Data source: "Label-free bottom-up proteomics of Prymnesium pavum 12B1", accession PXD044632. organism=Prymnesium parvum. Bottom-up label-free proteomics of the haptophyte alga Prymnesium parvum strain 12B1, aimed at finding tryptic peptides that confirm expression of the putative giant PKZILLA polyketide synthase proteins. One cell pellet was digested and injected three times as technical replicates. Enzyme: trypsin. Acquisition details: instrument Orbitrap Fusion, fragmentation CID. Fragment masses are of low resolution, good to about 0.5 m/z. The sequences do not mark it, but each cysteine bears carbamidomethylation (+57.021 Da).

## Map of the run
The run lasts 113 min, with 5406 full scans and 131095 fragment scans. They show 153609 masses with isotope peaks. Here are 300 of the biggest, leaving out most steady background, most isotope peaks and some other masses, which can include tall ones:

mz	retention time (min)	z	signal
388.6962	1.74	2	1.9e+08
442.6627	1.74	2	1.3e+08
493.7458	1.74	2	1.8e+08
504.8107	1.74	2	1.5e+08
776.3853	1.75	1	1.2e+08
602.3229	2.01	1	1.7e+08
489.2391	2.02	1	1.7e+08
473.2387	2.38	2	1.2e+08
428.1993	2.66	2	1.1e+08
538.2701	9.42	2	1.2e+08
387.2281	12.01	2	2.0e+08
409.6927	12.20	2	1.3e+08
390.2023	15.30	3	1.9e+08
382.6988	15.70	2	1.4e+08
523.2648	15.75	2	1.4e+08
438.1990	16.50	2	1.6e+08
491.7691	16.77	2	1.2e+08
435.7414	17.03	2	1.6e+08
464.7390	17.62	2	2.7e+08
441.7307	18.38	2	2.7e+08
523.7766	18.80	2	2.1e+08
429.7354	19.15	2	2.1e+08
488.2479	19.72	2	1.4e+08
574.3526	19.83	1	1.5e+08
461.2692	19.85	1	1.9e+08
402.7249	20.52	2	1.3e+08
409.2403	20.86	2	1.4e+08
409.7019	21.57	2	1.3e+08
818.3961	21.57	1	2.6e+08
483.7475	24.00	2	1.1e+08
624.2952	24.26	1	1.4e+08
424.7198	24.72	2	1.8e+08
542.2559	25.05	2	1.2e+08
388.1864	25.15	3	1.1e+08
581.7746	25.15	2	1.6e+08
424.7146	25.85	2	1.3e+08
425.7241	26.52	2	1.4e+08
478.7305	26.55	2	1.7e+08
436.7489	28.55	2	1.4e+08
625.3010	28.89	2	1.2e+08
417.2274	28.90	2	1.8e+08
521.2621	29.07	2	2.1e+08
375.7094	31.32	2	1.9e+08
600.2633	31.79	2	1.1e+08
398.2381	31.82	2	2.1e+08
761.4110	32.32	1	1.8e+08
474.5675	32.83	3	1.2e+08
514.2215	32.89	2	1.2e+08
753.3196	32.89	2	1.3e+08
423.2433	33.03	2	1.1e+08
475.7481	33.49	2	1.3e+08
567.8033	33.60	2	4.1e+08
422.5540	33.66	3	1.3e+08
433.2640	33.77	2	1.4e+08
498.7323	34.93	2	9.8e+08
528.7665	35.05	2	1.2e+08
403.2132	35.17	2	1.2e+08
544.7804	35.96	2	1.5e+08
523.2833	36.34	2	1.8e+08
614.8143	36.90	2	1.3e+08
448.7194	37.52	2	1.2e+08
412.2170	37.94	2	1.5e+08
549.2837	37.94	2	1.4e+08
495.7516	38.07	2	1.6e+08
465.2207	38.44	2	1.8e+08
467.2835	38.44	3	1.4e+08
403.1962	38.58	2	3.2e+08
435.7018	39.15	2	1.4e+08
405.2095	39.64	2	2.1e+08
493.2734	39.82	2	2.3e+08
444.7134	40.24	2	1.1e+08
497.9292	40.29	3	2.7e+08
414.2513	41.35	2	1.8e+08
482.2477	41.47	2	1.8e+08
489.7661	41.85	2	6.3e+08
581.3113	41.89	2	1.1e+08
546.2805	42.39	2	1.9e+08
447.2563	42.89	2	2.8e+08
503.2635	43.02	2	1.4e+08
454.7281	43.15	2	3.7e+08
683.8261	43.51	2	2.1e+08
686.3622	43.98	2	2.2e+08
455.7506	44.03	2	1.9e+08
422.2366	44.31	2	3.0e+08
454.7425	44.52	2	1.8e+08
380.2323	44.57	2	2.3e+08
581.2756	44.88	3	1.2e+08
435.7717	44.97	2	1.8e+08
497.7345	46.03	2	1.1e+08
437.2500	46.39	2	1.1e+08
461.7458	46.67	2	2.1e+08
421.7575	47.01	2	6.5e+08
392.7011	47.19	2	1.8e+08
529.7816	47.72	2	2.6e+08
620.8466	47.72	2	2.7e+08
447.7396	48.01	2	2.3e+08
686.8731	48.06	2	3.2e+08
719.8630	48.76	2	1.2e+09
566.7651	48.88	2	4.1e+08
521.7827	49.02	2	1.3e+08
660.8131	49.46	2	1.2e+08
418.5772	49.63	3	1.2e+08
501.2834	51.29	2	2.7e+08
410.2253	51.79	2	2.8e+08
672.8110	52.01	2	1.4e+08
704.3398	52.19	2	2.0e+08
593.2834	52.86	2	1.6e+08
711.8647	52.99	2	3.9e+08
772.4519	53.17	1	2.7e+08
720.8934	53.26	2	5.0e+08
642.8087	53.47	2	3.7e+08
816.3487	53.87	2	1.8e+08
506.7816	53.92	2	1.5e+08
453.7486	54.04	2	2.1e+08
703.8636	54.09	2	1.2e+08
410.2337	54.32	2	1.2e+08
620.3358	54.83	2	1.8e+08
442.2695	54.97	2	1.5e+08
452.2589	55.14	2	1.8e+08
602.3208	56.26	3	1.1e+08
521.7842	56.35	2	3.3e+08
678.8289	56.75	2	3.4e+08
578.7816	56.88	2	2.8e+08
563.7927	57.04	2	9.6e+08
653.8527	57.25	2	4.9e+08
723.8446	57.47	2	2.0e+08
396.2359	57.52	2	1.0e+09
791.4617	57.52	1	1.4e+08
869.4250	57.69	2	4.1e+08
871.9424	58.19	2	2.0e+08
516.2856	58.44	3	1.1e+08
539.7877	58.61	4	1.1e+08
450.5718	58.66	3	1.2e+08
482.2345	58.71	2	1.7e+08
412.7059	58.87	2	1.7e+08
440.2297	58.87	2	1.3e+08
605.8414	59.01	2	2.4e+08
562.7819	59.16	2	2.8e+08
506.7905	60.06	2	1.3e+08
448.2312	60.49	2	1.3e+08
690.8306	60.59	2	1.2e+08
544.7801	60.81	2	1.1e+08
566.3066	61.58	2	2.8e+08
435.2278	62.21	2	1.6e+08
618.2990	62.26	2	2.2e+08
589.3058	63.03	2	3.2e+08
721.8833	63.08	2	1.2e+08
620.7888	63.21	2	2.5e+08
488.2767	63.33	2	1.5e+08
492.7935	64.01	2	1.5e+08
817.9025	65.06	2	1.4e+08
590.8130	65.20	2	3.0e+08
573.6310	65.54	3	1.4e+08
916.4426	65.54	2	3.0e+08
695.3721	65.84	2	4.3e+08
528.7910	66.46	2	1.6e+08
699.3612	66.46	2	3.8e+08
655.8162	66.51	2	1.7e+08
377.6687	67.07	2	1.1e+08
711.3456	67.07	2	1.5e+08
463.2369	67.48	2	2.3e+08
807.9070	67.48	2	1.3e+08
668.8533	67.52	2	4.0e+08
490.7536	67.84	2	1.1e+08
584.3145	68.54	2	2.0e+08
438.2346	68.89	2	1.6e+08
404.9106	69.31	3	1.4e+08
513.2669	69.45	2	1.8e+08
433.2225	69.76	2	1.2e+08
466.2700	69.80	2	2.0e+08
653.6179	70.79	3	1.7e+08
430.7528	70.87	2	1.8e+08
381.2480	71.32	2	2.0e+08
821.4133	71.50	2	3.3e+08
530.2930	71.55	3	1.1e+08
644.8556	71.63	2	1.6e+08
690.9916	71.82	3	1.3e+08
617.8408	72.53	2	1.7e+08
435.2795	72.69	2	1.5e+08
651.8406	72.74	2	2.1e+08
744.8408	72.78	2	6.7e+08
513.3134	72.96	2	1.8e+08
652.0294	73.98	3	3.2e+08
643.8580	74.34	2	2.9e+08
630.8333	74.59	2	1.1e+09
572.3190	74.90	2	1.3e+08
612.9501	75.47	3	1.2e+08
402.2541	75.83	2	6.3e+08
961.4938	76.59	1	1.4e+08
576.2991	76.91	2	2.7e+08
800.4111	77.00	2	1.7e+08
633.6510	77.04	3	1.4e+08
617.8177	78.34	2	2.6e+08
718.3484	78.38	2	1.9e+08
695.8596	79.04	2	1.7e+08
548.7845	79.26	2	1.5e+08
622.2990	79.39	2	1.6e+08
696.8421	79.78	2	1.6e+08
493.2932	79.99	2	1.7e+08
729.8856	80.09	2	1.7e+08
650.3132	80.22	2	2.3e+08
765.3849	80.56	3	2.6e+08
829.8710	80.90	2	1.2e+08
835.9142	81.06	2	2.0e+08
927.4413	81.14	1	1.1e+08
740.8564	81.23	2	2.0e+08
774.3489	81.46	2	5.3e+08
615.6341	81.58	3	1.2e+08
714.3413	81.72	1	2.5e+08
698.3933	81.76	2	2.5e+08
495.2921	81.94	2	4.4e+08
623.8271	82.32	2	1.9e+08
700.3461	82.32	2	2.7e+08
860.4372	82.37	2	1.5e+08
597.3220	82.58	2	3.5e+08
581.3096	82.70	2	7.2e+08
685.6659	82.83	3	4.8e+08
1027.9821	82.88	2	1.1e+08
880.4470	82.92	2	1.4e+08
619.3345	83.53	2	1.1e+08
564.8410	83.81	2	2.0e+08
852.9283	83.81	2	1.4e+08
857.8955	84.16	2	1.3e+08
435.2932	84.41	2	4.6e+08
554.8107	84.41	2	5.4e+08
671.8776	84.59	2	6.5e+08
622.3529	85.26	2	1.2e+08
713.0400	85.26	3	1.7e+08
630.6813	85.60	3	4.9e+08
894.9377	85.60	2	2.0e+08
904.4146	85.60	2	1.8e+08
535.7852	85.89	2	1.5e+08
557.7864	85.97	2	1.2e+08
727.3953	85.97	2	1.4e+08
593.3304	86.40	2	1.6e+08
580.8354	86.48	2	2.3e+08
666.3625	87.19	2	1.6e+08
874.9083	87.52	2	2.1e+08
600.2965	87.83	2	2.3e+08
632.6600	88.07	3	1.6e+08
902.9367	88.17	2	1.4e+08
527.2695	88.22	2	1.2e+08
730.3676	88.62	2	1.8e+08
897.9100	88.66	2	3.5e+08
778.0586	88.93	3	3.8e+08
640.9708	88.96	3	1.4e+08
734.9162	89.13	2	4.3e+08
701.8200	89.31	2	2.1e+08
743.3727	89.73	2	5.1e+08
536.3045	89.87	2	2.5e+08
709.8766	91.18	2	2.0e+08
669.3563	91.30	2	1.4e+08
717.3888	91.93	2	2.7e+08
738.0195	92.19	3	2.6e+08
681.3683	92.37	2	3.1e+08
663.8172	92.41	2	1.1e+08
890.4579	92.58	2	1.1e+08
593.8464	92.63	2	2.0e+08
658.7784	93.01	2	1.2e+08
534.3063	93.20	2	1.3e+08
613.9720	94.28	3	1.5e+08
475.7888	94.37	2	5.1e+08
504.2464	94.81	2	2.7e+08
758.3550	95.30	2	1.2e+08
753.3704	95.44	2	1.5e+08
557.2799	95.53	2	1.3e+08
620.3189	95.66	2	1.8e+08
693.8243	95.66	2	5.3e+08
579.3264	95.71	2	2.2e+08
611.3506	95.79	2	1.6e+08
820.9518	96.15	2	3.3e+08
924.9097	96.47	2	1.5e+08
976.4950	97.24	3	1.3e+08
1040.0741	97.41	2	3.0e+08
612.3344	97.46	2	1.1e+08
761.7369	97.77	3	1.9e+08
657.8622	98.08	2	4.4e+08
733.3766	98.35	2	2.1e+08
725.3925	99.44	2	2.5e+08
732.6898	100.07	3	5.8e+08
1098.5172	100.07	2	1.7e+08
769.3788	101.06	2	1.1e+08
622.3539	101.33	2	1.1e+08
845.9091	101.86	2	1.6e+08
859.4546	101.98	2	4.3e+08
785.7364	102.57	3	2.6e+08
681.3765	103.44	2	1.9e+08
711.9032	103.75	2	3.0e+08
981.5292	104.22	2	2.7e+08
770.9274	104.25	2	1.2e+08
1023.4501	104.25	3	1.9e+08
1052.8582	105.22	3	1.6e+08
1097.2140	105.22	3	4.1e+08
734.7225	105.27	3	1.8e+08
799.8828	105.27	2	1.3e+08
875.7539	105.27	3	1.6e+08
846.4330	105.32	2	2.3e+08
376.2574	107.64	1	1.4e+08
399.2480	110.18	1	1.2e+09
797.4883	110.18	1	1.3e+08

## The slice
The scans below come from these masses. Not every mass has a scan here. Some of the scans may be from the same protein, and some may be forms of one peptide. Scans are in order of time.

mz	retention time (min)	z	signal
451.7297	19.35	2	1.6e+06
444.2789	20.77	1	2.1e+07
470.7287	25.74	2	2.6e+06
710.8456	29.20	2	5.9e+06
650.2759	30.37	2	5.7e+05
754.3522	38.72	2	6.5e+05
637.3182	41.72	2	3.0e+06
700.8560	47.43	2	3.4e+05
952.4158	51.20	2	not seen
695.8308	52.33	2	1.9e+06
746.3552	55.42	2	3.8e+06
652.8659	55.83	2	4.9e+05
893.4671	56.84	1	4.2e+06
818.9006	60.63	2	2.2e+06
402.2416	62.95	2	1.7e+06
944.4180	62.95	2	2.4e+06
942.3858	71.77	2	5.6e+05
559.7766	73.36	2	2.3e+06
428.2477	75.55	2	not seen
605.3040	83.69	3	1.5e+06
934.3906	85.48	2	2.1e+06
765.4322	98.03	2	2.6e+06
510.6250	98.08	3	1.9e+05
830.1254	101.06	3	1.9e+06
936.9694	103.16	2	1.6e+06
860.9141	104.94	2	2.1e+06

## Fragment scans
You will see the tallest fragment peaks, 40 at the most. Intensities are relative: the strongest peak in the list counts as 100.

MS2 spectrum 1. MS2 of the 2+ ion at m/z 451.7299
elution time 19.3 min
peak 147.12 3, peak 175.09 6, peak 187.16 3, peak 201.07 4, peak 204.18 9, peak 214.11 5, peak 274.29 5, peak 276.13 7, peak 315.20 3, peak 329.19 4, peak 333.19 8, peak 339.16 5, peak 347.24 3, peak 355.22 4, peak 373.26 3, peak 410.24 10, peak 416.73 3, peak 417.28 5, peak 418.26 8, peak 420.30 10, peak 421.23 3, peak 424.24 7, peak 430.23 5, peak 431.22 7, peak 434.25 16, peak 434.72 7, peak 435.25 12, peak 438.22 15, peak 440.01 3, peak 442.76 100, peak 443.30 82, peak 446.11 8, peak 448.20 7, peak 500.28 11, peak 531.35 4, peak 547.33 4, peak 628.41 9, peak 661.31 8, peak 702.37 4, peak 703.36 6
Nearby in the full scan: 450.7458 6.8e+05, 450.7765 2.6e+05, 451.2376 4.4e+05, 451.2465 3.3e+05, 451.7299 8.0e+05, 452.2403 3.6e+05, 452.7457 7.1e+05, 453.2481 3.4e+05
Interpreted peaks: p-H2O^2 442.76, b4-NH3 438.22, y2 204.18, y6 661.31, y3 333.19, y4 448.20, y4-NH3 431.22, y4-H2O 430.23, a2 214.11, b3-NH3 339.16, y5 547.33, y1 147.12, y2-NH3 187.16, y3-H2O 315.20
Peptide candidates:
  QLNVDEGK [95%]

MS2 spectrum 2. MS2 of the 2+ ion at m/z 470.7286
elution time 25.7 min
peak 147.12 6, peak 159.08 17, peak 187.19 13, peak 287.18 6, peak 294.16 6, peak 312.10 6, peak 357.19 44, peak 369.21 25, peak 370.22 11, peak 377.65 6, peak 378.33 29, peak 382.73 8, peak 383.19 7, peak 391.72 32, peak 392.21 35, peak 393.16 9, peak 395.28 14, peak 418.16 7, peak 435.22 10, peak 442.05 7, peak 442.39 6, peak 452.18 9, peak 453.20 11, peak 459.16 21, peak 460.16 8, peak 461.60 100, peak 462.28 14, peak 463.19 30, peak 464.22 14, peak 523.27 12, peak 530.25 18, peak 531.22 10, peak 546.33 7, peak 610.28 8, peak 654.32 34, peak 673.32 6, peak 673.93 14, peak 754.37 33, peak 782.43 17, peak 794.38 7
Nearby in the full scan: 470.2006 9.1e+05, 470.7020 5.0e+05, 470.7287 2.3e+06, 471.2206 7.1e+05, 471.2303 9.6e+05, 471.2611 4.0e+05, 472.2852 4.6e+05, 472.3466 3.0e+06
Interpreted peaks: p-H2O^2 461.60, y5 654.32, y6^2 391.72, b2 159.08, y6 782.43, y3 395.28, y4 523.27, y7^2 435.22, y6-H2O^2 382.73, b4 418.16, b7 794.38, b5 546.33, y2 294.16, y1 147.12, b3 287.18
Peptide candidates:
  ASQMQTFK [99%]

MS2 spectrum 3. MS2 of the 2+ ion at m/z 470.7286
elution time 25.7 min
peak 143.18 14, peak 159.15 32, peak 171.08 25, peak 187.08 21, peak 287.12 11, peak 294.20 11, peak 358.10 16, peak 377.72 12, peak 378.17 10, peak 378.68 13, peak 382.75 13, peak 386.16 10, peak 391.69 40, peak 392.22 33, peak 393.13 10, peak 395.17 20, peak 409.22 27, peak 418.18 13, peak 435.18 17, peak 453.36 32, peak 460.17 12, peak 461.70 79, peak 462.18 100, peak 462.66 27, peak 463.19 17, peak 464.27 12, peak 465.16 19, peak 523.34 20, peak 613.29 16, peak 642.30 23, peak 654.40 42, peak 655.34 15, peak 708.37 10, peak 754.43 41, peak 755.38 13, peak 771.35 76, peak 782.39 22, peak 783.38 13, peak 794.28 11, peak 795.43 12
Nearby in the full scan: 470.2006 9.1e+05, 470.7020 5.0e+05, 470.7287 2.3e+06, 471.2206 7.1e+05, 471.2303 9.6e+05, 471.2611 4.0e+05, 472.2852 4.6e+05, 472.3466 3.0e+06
The same precursor as scan 2 and at about the same time. Recurring here: that scan's b4, b7, y2, y3, y4, y5, y6 and y6^2.
Interpreted peaks: p-H2O^2 462.18, y5 654.40, y6^2 391.69, b2 159.15, y6 782.39, y3 395.17, y4 523.34, y5+i 655.34, y6+i 783.38, b4 418.18, b7 794.28, b3 287.12, y2 294.20
Peptide candidates:
  ASQMQTFK [99%]

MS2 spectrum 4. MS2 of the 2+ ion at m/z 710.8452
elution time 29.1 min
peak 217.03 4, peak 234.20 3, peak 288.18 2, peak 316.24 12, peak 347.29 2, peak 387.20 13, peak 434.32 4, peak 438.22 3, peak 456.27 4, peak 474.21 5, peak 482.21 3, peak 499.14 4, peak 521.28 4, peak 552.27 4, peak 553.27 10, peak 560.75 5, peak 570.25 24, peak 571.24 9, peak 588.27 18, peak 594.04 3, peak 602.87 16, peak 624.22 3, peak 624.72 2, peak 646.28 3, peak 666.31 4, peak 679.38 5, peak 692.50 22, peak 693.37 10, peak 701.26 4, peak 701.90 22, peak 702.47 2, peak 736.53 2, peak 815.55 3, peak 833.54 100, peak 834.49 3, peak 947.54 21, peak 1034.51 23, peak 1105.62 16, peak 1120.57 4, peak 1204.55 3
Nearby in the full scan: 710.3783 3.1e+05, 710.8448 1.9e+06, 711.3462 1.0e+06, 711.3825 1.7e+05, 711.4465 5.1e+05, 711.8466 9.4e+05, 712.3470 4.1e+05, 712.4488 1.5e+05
Interpreted peaks: y9 833.54, b6-H2O 570.25, y11 1034.51, p-H2O^2 701.90, y10 947.54, b6 588.27, y12 1105.62, y13^2 602.87, b4 387.20, b3 316.24, y12^2 553.27, b5 474.21, y7 679.38, b2 217.03, y5 521.28, b5-H2O 456.27, y4 434.32, y13 1204.55, y2 234.20, y9+i 834.49, y9-H2O 815.55, y8 736.53, a3 288.18, y3 347.29
Peptide candidates:
  SEVASNPGGTSSLSK [99%]

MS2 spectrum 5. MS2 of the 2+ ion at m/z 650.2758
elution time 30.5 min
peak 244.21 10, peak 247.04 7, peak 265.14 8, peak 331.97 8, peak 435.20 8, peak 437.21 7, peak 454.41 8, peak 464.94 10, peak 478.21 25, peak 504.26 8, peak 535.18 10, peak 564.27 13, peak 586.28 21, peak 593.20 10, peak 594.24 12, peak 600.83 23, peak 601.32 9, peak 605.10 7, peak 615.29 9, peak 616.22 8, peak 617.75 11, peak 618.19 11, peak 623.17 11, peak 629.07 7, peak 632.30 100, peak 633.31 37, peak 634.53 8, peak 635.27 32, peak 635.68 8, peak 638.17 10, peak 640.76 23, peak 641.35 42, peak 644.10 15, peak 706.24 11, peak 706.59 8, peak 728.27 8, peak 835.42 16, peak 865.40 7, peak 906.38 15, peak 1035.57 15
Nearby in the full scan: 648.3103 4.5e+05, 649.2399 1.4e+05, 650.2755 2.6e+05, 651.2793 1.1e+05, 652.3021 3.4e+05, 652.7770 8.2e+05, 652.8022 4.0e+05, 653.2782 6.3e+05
Interpreted peaks: p-H2O^2 641.35, y6 635.27, y8 835.42, y10 1035.57, y9 906.38, y5 564.27, b5 594.24, y7 706.24, b2 265.14, y4 435.20, b2-H2O 247.04, b8 865.40, a4 437.21
Peptide candidates:
  YTEAEAAEACGK [99%]

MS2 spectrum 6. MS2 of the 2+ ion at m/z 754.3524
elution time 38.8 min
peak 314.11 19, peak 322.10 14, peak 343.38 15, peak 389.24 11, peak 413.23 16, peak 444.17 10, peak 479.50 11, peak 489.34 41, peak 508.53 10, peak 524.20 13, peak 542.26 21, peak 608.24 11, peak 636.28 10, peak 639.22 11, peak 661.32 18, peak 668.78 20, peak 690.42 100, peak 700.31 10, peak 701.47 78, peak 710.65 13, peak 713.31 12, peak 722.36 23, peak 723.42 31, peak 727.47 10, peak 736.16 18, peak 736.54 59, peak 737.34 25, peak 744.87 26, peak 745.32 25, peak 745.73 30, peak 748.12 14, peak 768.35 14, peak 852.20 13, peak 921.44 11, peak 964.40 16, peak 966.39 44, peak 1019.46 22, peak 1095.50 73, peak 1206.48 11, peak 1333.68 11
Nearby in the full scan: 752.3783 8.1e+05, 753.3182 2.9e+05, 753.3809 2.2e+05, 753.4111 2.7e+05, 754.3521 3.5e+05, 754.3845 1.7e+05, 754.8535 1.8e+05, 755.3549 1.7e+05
Interpreted peaks: y9 1095.50, y8 966.39, y4 489.34, y6 723.42, p-H2O^2 745.32, b9 1019.46, b5 542.26, b3 314.11, b4 413.23, b7-NH3 768.35, b5-H2O 524.20, b12 1333.68, b6-NH3 639.22, y5 636.28
Peptide candidates:
  AELVENESM(+15.99)SQVR [99%]

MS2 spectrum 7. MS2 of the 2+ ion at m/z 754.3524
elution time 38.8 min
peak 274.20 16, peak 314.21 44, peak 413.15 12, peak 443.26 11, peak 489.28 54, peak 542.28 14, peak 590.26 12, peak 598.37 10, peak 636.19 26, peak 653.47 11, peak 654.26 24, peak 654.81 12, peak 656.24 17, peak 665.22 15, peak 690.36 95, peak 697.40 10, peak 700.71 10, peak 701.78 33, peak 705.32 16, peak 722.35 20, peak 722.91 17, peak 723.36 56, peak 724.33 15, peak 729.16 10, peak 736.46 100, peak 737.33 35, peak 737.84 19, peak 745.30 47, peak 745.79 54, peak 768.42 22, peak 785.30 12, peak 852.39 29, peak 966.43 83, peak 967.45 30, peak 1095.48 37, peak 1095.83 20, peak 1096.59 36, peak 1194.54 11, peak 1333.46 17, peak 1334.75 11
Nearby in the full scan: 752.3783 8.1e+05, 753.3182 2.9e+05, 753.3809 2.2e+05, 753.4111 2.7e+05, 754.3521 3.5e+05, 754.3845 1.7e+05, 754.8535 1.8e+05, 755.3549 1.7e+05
Same precursor as scan 6 and at about the same time. Recurring here: that scan's b4, b5, b12, y4, y5, y6, y8 and y9.
Interpreted peaks: y8 966.43, y6 723.36, y4 489.28, p-H2O^2 745.79, b3 314.21, y9 1095.48, y8+i 967.45, y7 852.39, y5 636.19, y11^2 654.26, b7-NH3 768.42, b12 1333.46, b6 656.24, y6-H2O 705.32, y2 274.20, y6+i 724.33, b5 542.28, b4 413.15, b7 785.30, y10 1194.54
Peptide candidates:
  AELVENESM(+15.99)SQVR [99%]

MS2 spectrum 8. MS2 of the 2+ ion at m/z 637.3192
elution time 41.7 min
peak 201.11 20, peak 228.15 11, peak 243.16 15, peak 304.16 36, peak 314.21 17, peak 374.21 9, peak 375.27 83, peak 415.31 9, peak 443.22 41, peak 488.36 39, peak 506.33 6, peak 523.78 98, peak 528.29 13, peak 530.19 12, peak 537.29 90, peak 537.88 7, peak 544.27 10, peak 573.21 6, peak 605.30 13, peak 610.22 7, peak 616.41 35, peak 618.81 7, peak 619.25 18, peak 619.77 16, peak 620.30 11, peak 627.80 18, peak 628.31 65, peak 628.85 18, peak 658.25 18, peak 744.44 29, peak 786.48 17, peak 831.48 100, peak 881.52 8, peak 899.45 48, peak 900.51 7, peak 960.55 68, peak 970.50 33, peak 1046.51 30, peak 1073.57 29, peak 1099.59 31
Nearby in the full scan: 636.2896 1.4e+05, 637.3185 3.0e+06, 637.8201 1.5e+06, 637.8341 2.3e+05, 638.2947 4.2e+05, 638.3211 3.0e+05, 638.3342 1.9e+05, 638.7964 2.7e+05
Interpreted peaks: y7 831.48, y9^2 537.29, y3 375.27, y8 960.55, p-H2O^2 628.31, b8 899.45, b4 443.22, y4 488.36, y2 304.16, y5 616.41, b9 970.50, b10 1099.59, y6 744.44, y9 1073.57, b2 201.11, b6 658.25, b7 786.48, b3 314.21, y9-H2O^2 528.29, b5 530.19, a4 415.31, b8-H2O 881.52, b8+i 900.51
Peptide candidates:
  AELESQQLAER [99%]

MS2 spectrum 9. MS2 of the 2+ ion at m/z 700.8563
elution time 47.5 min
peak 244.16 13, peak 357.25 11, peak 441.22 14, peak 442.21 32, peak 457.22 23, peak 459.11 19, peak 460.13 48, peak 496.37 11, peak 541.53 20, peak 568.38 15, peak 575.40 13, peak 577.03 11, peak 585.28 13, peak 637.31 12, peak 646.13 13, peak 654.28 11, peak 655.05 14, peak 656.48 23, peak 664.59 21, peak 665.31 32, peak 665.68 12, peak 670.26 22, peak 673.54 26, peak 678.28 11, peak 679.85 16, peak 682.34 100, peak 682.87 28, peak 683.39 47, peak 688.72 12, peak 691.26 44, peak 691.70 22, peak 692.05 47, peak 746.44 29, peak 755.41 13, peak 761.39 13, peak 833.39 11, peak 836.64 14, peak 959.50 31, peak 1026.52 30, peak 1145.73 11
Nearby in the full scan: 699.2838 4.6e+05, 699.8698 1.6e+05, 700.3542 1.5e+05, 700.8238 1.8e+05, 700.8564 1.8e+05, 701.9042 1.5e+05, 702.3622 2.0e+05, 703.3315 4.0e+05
Interpreted peaks: p-H2O^2 692.05, b4 442.21, y9 959.50, b10 1026.52, b7 755.41, y5 575.40, y6 646.13, b5-NH3 496.37, y11 1145.73, y3-H2O 357.25
Peptide candidates:
  VRADALEAAEAER [90%]

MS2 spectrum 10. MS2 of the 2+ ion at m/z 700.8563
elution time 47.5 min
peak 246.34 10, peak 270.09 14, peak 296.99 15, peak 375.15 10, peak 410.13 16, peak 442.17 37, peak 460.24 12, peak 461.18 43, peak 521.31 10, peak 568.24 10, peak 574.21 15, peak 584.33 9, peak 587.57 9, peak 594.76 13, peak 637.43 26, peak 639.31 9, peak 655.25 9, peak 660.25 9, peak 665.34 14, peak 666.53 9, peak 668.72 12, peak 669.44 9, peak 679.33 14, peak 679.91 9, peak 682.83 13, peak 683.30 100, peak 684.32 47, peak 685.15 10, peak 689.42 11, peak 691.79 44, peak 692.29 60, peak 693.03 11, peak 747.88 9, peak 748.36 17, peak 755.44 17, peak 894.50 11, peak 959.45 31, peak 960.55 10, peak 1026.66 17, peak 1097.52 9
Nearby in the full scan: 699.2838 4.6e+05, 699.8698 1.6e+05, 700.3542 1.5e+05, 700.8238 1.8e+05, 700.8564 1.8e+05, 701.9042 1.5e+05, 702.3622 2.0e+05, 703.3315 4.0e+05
Same precursor as scan 9 and at about the same time. The peaks in common include that scan's b4, b7, b10 and y9.
Interpreted peaks: p-H2O^2 692.29, b4 442.17, y9 959.45, b10 1026.66, b7 755.44, y9+i 960.55, y3 375.15, b11 1097.52
Peptide candidates:
  VRADALEAAEAER [85%]

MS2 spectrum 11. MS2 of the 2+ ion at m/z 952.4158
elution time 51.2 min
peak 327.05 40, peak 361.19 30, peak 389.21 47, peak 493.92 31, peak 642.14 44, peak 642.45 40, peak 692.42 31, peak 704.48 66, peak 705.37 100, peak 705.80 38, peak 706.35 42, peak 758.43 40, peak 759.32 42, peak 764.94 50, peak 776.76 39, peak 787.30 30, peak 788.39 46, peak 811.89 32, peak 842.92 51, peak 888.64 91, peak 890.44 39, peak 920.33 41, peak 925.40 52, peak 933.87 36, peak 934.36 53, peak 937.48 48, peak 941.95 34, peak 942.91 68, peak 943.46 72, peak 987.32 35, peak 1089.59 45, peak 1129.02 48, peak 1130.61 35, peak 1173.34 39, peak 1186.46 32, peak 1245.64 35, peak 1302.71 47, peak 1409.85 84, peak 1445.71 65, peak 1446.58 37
Interpreted peaks: p-H2O^2 943.46, y3 389.21, y12 1302.71, b7 788.39, y6 642.14, y11 1173.34
Peptide candidates:
  M(+15.99)QVNLEGDDEDGPVNQK [90%]

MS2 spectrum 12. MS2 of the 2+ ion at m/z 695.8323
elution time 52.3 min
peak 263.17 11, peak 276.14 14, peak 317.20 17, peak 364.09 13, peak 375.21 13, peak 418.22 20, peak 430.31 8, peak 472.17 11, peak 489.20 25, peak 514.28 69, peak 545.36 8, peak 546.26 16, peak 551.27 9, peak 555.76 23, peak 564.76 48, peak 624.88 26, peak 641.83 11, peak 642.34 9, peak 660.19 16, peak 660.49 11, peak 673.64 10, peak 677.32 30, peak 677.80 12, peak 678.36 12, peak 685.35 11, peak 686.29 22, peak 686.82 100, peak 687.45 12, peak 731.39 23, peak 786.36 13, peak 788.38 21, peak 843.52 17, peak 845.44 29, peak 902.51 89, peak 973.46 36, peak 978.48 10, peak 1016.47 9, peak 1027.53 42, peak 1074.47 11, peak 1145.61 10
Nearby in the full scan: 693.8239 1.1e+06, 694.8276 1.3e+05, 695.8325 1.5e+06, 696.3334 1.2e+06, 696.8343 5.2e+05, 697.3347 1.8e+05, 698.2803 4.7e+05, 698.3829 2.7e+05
Interpreted peaks: p-H2O^2 686.82, y10 902.51, y11 973.46, y9 845.44, y13^2 624.88, b5 489.20, y7 or b9 731.39, y8 788.38, b4 418.22, y3 317.20, b6 546.26, b12 1074.47, b5-NH3 472.17, b13 1145.61, y12^2 551.27, b8-H2O or y6-H2O 642.34, y5 545.36, y4 430.31
Peptide candidates:
  AAFQAGGGADDIAAR [99%]

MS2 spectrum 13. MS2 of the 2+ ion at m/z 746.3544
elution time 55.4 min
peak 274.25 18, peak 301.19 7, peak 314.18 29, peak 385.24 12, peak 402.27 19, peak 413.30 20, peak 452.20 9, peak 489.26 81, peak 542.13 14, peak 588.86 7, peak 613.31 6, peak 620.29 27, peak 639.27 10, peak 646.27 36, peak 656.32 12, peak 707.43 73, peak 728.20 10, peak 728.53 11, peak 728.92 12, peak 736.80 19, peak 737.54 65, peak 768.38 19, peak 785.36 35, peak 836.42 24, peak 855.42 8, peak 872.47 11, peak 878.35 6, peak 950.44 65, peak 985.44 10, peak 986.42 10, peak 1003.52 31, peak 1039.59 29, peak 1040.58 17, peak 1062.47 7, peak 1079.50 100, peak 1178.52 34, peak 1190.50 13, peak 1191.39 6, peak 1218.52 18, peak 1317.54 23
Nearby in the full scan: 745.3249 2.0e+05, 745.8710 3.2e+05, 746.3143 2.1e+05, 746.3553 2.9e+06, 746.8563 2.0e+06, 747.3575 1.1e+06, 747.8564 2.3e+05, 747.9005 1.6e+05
Against scan 6, this peptide measures about 16.00 Da lighter. The peaks in common include scan 6's b3, b4 and y4. Shifted by that mass: scan 6's b9 to 1003.52, b12 to 1317.54, y5 to 620.29, y6 to 707.43, y8 to 950.44.
Interpreted peaks: y9 1079.50, y4 489.26, y6 707.43, y8 950.44, p-H2O^2 737.54, y11^2 646.27, b7 785.36, y10 1178.52, b9 1003.52, b3 314.18, y5 620.29, y7 836.42, b12 1317.54, b4 413.30, y3 402.27, b7-NH3 768.38, b11 1218.52, y2 274.25, a11 1190.50, a4 or y3-NH3 385.24, b6 656.32, b8 872.47, b9-NH3 986.42, b9-H2O 985.44, b6-NH3 639.27, b8-NH3 855.42
Peptide candidates:
  AELVENESMSQVR [99%]

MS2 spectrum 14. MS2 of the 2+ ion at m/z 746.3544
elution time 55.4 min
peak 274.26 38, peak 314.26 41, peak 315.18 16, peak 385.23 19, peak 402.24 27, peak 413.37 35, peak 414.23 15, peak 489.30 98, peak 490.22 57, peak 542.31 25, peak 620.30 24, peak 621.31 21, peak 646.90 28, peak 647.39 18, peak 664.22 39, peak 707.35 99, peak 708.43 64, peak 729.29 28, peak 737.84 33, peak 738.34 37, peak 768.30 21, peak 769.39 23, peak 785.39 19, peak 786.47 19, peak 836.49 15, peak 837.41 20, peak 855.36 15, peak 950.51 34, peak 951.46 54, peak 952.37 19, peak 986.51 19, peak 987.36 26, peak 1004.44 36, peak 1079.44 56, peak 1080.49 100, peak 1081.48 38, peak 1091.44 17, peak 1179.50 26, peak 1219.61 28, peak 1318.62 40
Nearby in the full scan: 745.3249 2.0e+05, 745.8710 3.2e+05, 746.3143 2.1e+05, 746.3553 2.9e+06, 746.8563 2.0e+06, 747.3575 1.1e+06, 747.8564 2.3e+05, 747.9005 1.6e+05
The same precursor as scan 13 and at about the same time. The peaks in common include that scan's y2, y3, y4, y5, y6, y7, y8 and y9.
Interpreted peaks: y6 707.35, y4 489.30, y9 1079.44, b3 314.26, y2 274.26, p-NH3^2 738.34, b4 413.37, y8 950.51, p-H2O^2 737.84, y3 402.24, b5 542.31, y5 620.30, b7-NH3 768.30, b7 785.39, b9-NH3 986.51, a4 or y3-NH3 385.23, y7 836.49, b8-NH3 855.36
Peptide candidates:
  AELVENESMSQVR [99%]

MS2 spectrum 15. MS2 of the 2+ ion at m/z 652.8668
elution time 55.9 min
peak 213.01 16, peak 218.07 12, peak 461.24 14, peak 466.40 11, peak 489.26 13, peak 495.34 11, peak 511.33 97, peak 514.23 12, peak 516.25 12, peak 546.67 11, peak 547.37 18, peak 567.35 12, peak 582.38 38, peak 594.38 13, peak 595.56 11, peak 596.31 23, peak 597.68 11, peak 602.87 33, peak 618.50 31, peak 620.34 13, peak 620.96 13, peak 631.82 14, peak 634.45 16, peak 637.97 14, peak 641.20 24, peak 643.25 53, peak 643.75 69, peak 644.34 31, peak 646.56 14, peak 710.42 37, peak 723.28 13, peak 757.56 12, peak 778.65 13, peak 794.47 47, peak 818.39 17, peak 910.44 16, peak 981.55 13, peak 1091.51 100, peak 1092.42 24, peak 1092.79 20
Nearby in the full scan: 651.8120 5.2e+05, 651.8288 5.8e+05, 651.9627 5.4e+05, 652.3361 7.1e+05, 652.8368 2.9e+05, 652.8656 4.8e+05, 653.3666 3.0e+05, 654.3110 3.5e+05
Interpreted peaks: y5 511.33, p-H2O^2 643.75, b9 794.47, y6 582.38, y8 710.42, y13^2 596.31, y10 910.44, b7-H2O 634.45, y11 981.55, b8 723.28, a6 567.35, b5 466.40
Peptide candidates:
  LPLAAEGAAPPAAR [99%]

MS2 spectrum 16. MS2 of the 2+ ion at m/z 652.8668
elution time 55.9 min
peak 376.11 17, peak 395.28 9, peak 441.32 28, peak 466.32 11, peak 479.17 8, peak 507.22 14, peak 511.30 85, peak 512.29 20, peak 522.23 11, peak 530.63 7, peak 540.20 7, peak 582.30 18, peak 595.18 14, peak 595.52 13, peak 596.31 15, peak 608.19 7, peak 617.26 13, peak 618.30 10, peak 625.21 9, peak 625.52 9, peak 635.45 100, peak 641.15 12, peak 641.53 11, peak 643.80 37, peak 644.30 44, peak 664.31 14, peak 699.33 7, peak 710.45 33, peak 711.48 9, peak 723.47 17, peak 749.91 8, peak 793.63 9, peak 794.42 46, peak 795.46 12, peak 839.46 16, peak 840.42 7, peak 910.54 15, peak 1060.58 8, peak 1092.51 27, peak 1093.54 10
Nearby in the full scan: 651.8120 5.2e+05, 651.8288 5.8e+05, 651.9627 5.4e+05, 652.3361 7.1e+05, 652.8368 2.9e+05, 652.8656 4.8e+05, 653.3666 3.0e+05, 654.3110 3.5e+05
Same precursor as scan 15 and at about the same time. Recurring here: scan 15's b5, b8, b9, y5, y6, y8, y10 and y13^2.
Interpreted peaks: y5 511.30, b9 794.42, p-H2O^2 644.30, y8 710.45, y5+i 512.29, y6 582.30, b8 723.47, y9 839.46, y10 910.54, y13^2 596.31, b9+i 795.46, b5 466.32, y8+i 711.48, b4 395.28, y9+i 840.42
Peptide candidates:
  LPLAAEGAAPPAAR [90%]

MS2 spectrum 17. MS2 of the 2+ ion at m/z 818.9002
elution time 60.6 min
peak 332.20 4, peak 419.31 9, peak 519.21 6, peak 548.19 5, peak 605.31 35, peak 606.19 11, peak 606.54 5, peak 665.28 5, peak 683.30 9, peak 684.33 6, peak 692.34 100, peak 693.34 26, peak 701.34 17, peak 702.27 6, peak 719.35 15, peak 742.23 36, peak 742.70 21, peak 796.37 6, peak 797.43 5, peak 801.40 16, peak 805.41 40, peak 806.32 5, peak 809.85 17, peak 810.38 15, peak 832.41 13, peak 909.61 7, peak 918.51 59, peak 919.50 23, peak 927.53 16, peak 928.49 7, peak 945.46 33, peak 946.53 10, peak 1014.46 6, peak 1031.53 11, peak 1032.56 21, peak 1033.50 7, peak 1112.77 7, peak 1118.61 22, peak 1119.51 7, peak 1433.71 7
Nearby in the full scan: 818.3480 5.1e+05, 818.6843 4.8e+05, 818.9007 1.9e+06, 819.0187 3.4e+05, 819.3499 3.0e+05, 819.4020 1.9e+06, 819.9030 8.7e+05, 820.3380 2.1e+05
Interpreted peaks: y8 692.34, y10 918.51, y9 805.41, y7 605.31, b9 945.46, y8+i 693.34, y10+i 919.50, y12 1118.61, b10 1032.56, p-H2O^2 809.85, b7-H2O 701.34, b9-H2O 927.53, b7 719.35, b8 832.41, y11 1031.53, b9+i 946.53, y5 419.31, y12+i 1119.51, b15 1433.71, b10+i 1033.50, b5 519.21, b10-H2O 1014.46, y9+i 806.32, y6 548.19, y4 332.20
Peptide candidates:
  DSTSQSILISGESGAGK [99%]

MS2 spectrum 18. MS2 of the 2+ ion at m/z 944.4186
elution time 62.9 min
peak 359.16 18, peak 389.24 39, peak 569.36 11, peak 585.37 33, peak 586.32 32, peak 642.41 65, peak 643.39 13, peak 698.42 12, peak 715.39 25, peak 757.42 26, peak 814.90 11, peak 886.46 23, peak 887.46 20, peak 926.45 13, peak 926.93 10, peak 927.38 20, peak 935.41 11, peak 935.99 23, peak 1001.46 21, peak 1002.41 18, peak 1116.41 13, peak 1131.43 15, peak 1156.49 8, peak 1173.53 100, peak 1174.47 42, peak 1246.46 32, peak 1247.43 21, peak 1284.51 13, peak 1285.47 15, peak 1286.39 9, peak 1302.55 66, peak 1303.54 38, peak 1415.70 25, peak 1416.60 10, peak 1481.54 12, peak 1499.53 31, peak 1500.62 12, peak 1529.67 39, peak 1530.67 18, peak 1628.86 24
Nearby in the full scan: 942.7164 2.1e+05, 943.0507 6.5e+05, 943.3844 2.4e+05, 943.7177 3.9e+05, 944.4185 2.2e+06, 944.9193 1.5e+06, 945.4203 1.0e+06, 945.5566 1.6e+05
Compared with scan 11, the neutral mass is about 15.99 Da lighter. Recurring here: that scan's y3, y6, y11 and y12.
Interpreted peaks: y11 1173.53, y12 1302.55, y6 642.41, y11+i 1174.47, y14 1529.67, y3 389.24, y5 585.37, b11 1246.46, b14 1499.53, y7 757.42, y13 1415.70, b6 715.39, y15 1628.86, y8 886.46, b11+i 1247.43, y9 1001.46, b8 887.46, b3 359.16, y14+i 1530.67, b10 1131.43, b12-H2O or y12-NH3 1285.47, y10 1116.41, y12-H2O 1284.51, y6+i 643.39, b6-NH3 698.42, b14+i 1500.62, b14-H2O 1481.54, b5-NH3 569.36, y15^2 814.90, p-H2O^2 935.41, y13+i 1416.60, y11-NH3 1156.49
Peptide candidates:
  MQVNLEGDDEDGPVNQK [99%]

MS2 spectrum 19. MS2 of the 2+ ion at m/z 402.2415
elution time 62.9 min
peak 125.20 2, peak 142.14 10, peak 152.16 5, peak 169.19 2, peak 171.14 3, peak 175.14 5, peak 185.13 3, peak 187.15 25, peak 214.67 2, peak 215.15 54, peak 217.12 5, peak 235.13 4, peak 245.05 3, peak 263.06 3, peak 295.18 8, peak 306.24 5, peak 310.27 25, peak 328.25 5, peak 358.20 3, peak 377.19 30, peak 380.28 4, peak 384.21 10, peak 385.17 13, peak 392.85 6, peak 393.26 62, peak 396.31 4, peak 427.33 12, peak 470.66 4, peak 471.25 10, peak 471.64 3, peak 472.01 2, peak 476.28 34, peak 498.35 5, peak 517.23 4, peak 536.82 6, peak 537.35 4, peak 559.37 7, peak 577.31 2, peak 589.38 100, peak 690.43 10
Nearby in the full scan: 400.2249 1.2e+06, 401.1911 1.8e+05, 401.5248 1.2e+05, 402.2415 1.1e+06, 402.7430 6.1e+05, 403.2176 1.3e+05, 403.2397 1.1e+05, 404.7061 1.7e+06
Interpreted peaks: y5 589.38, p-H2O^2 393.26, b2 215.15, y4 476.28, y3 377.19, b3-H2O 310.27, a2 187.15, b4 427.33, y6 690.43, y5^2 295.18, y2 306.24, b3 328.25, b5 498.35, y1 175.14
Peptide candidates:
  LTLVAMR [99%]

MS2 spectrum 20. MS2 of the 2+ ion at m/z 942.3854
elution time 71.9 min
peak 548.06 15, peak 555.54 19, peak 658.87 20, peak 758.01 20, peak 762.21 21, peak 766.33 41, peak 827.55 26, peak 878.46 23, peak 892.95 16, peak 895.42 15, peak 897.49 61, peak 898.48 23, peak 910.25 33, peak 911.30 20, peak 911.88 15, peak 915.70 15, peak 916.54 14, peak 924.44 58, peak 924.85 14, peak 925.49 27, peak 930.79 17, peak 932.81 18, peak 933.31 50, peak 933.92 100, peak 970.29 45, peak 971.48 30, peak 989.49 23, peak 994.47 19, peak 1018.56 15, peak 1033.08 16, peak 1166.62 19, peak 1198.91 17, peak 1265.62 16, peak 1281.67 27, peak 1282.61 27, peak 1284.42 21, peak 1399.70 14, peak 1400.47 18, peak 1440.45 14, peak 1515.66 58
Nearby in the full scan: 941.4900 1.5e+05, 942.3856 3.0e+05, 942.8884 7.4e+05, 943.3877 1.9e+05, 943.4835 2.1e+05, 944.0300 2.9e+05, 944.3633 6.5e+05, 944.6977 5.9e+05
Interpreted peaks: p-H2O^2 933.31, y6 766.33, y11 1281.67, y11+i 1282.61, y15^2 827.55, b10 989.49, y7-NH3 878.46, y10 1166.62, y8 994.47, y9^2 555.54, b12 1265.62, y16^2 892.95, y7 895.42
Peptide candidates:
  VMGDAEDGDVEFAEM(+15.99)PR [99%]

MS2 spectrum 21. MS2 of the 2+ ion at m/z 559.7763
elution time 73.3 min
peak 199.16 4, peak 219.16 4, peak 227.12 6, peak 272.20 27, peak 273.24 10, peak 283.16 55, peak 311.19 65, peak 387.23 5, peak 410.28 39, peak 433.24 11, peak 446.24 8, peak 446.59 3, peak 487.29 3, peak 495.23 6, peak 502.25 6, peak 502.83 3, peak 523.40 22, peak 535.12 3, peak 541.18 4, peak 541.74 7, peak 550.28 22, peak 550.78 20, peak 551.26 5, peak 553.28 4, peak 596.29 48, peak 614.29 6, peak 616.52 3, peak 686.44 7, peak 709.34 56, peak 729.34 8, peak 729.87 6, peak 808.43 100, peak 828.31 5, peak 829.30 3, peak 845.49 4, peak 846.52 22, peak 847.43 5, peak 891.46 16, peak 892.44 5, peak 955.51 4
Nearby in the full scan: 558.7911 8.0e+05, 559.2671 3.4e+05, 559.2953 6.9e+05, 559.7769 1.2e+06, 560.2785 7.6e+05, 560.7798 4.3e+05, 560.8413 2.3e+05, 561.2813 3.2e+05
Interpreted peaks: y7 808.43, b2 311.19, y6 709.34, a2 283.16, y5 596.29, b3 410.28, b4 523.40, p-H2O^2 550.28, y4 433.24, b5 686.44
Peptide candidates:
  YFVLYNDGK [99%]

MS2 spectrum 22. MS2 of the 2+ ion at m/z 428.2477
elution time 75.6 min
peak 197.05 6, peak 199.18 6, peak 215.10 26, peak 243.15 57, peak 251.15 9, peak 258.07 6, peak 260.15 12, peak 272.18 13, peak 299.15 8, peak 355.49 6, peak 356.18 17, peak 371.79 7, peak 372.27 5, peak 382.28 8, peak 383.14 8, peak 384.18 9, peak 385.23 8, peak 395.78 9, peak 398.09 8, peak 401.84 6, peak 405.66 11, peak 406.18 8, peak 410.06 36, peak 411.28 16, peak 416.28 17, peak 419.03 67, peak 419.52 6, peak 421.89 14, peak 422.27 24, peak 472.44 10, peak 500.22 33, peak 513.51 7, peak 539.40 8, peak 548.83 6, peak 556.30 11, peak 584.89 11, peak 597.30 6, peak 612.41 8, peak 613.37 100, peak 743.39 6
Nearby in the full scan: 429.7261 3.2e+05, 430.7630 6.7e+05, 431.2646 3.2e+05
Interpreted peaks: y5 613.37, p-H2O^2 419.03, b2 243.15, y4 500.22, a2 215.10, b3 356.18, y2 272.18, a5 556.30, y3 385.23, y6^2 371.79
Peptide candidates:
  LELDLPR [50%]
  IELDLPR [50%]
The sequence fits with Ile and with Leu.

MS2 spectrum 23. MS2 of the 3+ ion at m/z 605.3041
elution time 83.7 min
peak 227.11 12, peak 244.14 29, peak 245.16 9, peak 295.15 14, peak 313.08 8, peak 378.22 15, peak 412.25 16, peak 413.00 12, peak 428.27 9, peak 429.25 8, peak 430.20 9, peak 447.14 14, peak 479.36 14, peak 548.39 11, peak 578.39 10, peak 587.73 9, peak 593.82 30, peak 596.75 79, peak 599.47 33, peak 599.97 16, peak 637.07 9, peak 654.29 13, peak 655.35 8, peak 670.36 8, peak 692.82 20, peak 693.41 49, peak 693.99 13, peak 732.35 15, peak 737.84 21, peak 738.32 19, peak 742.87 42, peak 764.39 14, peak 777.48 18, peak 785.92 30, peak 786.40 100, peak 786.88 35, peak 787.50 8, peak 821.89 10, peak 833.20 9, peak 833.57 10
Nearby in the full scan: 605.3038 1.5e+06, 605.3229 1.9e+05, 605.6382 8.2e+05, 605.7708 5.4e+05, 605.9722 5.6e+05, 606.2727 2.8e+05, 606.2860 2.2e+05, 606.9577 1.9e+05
Interpreted peaks: y13^2 742.87, p-H2O^3 599.47, y14^2 or b14^2 785.92, y2 or b2 244.14, y12^2 692.82, y4-NH3 or b4-H2O 412.25, b6-H2O 654.29, b2-NH3 or y2-NH3 227.11, b4 430.20, b3-H2O 313.08
Peptide candidates:
  DQSVLENLHTTFGQPK [90%]

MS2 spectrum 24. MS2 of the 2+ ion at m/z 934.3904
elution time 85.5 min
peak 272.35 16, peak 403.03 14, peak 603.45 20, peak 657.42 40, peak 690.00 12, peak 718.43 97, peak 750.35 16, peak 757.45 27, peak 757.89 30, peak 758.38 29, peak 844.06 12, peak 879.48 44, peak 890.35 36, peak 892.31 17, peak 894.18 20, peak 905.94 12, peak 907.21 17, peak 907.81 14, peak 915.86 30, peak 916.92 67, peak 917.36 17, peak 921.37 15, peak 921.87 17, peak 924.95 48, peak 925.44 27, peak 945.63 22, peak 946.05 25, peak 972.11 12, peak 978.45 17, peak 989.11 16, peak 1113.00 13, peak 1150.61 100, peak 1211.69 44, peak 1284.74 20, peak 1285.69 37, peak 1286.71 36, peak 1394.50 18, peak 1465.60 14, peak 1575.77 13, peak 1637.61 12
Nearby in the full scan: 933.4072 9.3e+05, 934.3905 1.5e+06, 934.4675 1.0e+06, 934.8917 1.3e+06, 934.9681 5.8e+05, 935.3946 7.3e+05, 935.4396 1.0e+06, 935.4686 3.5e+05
Relative to scan 20, the neutral mass is about 15.99 Da lighter. Shifted by that mass: scan 20's y6 to 750.35, y7 to 879.48, y8 to 978.45, y10 to 1150.61.
Interpreted peaks: y10 1150.61, b7 718.43, p-H2O^2 924.95, y7 879.48, b9 890.35, b8-H2O 757.45, y5 or b6 603.45, y12 1394.50, y8 978.45, y6 750.35, y2 272.35, b14 or y13 1465.60, b4 or y3 403.03, y15 1637.61
Peptide candidates:
  VMGDAEDGDVEFAEMPR [99%]

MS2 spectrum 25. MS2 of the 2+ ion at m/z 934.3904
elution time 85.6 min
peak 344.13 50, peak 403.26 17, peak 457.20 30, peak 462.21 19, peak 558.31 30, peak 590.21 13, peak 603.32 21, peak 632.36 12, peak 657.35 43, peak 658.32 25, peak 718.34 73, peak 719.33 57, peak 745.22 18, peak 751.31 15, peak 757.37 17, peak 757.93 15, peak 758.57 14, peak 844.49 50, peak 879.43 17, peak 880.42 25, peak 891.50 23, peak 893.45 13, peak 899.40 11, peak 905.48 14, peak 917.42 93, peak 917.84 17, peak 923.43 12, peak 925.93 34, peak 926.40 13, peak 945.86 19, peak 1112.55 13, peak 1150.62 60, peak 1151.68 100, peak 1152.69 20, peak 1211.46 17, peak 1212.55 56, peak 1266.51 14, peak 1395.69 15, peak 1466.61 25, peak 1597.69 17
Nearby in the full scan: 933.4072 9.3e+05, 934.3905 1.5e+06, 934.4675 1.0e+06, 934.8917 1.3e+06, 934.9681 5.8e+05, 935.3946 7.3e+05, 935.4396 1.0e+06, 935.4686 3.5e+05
Same precursor as scan 24 and at about the same time. Recurring here: that scan's b7, y7 and y10.
Interpreted peaks: b7 718.34, y10 1150.62, b6 or y5 603.32, b8-H2O 757.37, y7 879.43, b4 or y3 403.26
Peptide candidates:
  VMGDAEDGDVEFAEMPR [90%]

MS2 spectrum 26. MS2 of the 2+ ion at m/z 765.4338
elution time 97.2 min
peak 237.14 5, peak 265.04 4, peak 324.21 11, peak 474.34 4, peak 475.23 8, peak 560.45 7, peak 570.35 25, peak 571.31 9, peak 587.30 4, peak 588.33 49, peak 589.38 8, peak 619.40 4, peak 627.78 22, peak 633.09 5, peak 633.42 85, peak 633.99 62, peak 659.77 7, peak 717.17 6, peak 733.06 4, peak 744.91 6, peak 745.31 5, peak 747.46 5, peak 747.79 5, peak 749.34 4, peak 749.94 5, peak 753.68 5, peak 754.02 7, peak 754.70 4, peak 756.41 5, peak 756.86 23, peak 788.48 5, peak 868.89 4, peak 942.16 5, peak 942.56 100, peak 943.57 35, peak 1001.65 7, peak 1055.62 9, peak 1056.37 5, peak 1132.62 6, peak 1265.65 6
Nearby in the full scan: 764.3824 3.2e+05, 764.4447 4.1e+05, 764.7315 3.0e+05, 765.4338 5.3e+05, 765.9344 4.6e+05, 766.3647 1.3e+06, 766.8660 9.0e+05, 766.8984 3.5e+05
Interpreted peaks: y9 942.56, y12^2 633.42, b5 588.33, y9+i 943.57, b5-H2O 570.35, b5-H2O+i 571.31, y10 1055.62, b5+i 589.38, b4 475.23, a5 560.45, y12 1265.65, a2 237.14, p-H2O^2 756.41, y7 788.48, b2 265.04, y5-NH3 587.30
Peptide candidates:
  TYPILPGALQSTLR [90%]

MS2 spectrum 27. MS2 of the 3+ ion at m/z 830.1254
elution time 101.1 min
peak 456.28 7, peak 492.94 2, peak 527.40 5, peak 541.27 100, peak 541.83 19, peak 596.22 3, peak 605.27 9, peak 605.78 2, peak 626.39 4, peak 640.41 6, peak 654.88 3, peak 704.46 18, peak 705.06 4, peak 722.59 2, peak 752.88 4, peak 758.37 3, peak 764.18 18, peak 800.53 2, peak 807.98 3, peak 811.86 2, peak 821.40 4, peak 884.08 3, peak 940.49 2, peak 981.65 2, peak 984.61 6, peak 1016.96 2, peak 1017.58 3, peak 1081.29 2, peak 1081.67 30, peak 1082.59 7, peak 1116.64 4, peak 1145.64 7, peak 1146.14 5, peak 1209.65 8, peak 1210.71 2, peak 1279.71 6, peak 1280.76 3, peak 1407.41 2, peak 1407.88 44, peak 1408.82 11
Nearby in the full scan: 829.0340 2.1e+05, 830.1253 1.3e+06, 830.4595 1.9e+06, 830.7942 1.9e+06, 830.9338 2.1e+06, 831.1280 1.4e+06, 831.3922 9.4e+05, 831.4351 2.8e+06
Interpreted peaks: y10^2 541.27, b13 1407.88, y10 1081.67, y21^3 764.18, b13^2 or b7-H2O 704.46, b13+i 1408.82, y11^2 605.27, y11 1209.65, y4 456.28, y21^2 1145.64, y10+i 1082.59, b12 1279.71, y9 984.61, y5 527.40, b11 1116.64, b14^2 752.88, b10 1017.58, b12+i 1280.76, y16^2 884.08, b18^2 981.65, y7 800.53, y11+i 1210.71
Peptide candidates:
  VVPISIIGTHVYQPPSCLAPIAR [99%]

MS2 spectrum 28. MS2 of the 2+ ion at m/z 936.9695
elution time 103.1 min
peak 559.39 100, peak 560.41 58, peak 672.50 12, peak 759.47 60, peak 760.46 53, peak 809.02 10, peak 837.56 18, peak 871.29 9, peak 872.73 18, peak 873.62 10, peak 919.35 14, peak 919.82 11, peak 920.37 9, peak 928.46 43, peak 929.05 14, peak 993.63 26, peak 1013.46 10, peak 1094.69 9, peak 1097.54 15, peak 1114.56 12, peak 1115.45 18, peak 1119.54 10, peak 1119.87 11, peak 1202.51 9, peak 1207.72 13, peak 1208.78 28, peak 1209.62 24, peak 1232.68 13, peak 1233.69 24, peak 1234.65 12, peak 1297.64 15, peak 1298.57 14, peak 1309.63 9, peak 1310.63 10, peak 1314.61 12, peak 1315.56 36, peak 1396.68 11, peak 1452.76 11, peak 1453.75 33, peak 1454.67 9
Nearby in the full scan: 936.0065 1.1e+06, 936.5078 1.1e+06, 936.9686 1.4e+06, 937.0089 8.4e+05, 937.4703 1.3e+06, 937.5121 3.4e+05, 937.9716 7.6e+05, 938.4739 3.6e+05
Interpreted peaks: y5 559.39, y7 759.47, p-H2O^2 928.46, y8 872.73, b10-NH3 1097.54, b12-NH3 1297.64, b12-NH3+i 1298.57, y11 1232.68, y6 672.50, b10 1114.56, b12 1314.61, y13 1452.76, y8+i 873.62
Peptide candidates:
  VTGYGYNDMISLPTLTK [90%]

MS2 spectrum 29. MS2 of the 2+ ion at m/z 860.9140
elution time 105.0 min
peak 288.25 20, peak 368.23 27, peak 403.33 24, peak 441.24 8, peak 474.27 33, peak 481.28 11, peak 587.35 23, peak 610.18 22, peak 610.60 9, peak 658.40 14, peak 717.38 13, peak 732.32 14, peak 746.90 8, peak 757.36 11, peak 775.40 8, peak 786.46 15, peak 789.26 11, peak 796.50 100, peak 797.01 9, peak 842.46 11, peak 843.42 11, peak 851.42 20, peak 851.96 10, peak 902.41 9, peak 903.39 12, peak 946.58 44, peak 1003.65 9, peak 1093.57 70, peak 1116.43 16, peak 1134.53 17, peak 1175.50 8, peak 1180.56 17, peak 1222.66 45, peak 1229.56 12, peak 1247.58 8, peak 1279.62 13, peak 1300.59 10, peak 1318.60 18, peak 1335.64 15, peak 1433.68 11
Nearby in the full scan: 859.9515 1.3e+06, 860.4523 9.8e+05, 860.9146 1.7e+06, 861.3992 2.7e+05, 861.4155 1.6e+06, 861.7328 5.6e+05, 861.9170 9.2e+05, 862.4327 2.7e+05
Interpreted peaks: y13^2 796.50, y9 1093.57, y10 1222.66, y8 946.58, y4 474.27, b3-H2O 368.23, y3 403.33, y5 587.35, b5-H2O 610.18, y2 288.25, b11 1318.60, b9 1134.53, b9-H2O 1116.43, y11 1335.64, y7 786.46, y6 658.40, y12^2 732.32, b10-H2O 1229.56, b6-H2O 757.36, b4-H2O 481.28, b12 1433.68, p-H2O^2 851.96, b11-H2O 1300.59, b6 775.40, b10 1247.58
Peptide candidates:
  EQQLEFCQALADLR [99%]

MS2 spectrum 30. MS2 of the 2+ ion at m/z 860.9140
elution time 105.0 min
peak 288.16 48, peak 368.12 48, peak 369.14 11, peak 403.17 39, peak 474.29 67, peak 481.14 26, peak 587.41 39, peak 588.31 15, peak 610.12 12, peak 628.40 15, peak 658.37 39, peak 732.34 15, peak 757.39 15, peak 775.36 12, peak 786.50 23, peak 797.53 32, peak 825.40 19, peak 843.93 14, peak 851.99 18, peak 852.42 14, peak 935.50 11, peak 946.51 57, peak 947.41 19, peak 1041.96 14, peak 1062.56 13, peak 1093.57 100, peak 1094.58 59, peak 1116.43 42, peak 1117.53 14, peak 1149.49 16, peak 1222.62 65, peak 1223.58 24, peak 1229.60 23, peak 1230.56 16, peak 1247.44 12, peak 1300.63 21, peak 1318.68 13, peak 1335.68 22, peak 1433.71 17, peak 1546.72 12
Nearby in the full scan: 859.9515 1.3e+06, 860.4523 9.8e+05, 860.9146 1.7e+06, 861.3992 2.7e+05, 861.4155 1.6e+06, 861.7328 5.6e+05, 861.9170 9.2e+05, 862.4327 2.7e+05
Same precursor as scan 29 and at about the same time. Recurring here: that scan's y5, y6, y7, y8, y9, y10, y11 and y12^2.
Interpreted peaks: y9 1093.57, y4 474.29, y10 1222.62, y9+i 1094.58, y8 946.51, b3-H2O 368.12, y2 288.16, b9-H2O 1116.43, y6 658.37, y5 587.41, y3 403.17, b4-H2O 481.14, y10+i 1223.58, b10-H2O 1229.60, y7 786.50, y11 1335.68, b11-H2O 1300.63, y8+i 947.41, p-H2O^2 851.99, b12 1433.71, b5 628.40, y5+i 588.31, y12^2 732.34, b6-H2O 757.39, b11 1318.68, b13 1546.72, b6 775.36, b7 935.50
Peptide candidates:
  EQQLEFCQALADLR [99%]

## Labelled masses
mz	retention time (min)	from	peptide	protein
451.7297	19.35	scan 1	QLNVDEGK	Uncharacterized protein (A0AB34IAK7)
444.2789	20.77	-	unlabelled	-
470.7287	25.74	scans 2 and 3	ASQMQTFK	Phospholipid/glycerol acyltransferase domain-containing protein (A0AB34IXA8)
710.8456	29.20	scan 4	SEVASNPGGTSSLSK	Phospholipid/glycerol acyltransferase domain-containing protein (A0AB34IXA8)
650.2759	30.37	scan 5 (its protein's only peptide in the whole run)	YTEAEAAEACGK	Fe2OG dioxygenase domain-containing protein (A0AB34IMI5) (rests on one peptide)
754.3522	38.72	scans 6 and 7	AELVENESM(+15.99)SQVR	Uncharacterized protein (A0AB34IAK7)
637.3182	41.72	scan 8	AELESQQLAER	Uncharacterized protein (A0AB34K4A9)
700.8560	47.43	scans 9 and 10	VRADALEAAEAER	Uncharacterized protein (A0AB34K4A9)
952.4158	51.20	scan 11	M(+15.99)QVNLEGDDEDGPVNQK	Uncharacterized protein (A0AB34IAK7)
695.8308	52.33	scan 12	AAFQAGGGADDIAAR	Calponin-homology (CH) domain-containing protein (A0AB34I9Y0)
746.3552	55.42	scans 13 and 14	AELVENESMSQVR	Uncharacterized protein (A0AB34IAK7)
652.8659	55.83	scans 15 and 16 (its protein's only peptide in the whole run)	LPLAAEGAAPPAAR	CSC1/OSCA1-like cytosolic domain-containing protein (A0AB34KDB6) (rests on one peptide)
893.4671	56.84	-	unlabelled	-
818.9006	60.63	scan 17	DSTSQSILISGESGAGK	Uncharacterized protein (A0AB34IAK7)
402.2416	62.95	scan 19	LTLVAMR	Phospholipid/glycerol acyltransferase domain-containing protein (A0AB34IXA8)
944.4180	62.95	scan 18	MQVNLEGDDEDGPVNQK	Uncharacterized protein (A0AB34IAK7)
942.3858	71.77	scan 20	VMGDAEDGDVEFAEM(+15.99)PR	Uncharacterized protein (A0AB34IAK7)
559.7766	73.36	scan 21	YFVLYNDGK	Uncharacterized protein (A0AB34IAK7)
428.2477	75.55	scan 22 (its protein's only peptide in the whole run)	LELDLPR (I or L uncertain)	Rab-GAP TBC domain-containing protein (A0AB34JYI5) (rests on one peptide)
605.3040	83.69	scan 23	DQSVLENLHTTFGQPK	Uncharacterized protein (A0AB34IAK7)
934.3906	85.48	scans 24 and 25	VMGDAEDGDVEFAEMPR	Uncharacterized protein (A0AB34IAK7)
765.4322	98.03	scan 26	TYPILPGALQSTLR	Mitochondrial fission process protein 1 (A0AB34IU19)
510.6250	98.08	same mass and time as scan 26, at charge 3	TYPILPGALQSTLR	Mitochondrial fission process protein 1 (A0AB34IU19)
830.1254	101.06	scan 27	VVPISIIGTHVYQPPSCLAPIAR	Phospholipid/glycerol acyltransferase domain-containing protein (A0AB34IXA8)
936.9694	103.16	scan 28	VTGYGYNDMISLPTLTK	Uncharacterized protein (A0AB34IAK7)
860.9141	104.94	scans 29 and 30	EQQLEFCQALADLR	Uncharacterized protein (A0AB34IAK7)

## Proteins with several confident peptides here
- Scans 1, 6, 7, 11, 13, 14, 17, 18, 20, 21, 23, 24, 25, 28, 29 and 30: 9 peptides of Uncharacterized protein (AB1Y20_016686, A0AB34IAK7). These scans cover residues 24-40, 110-126, 479-494, 688-695, 864-880, 1006-1022, 1053-1061, 1276-1289 and 1378-1390 of its 1539 residues.
- Scans 2, 3, 4, 19 and 27: 4 peptides of Phospholipid/glycerol acyltransferase domain-containing protein (AB1Y20_007355, A0AB34IXA8). These scans cover residues 121-135, 200-206, 279-286 and 330-352 of its 397 residues.
- Scans 8, 9 and 10: 2 peptides of Uncharacterized protein (AB1Y20_009204, A0AB34K4A9). These scans cover residues 150-162 and 220-230 of its 287 residues.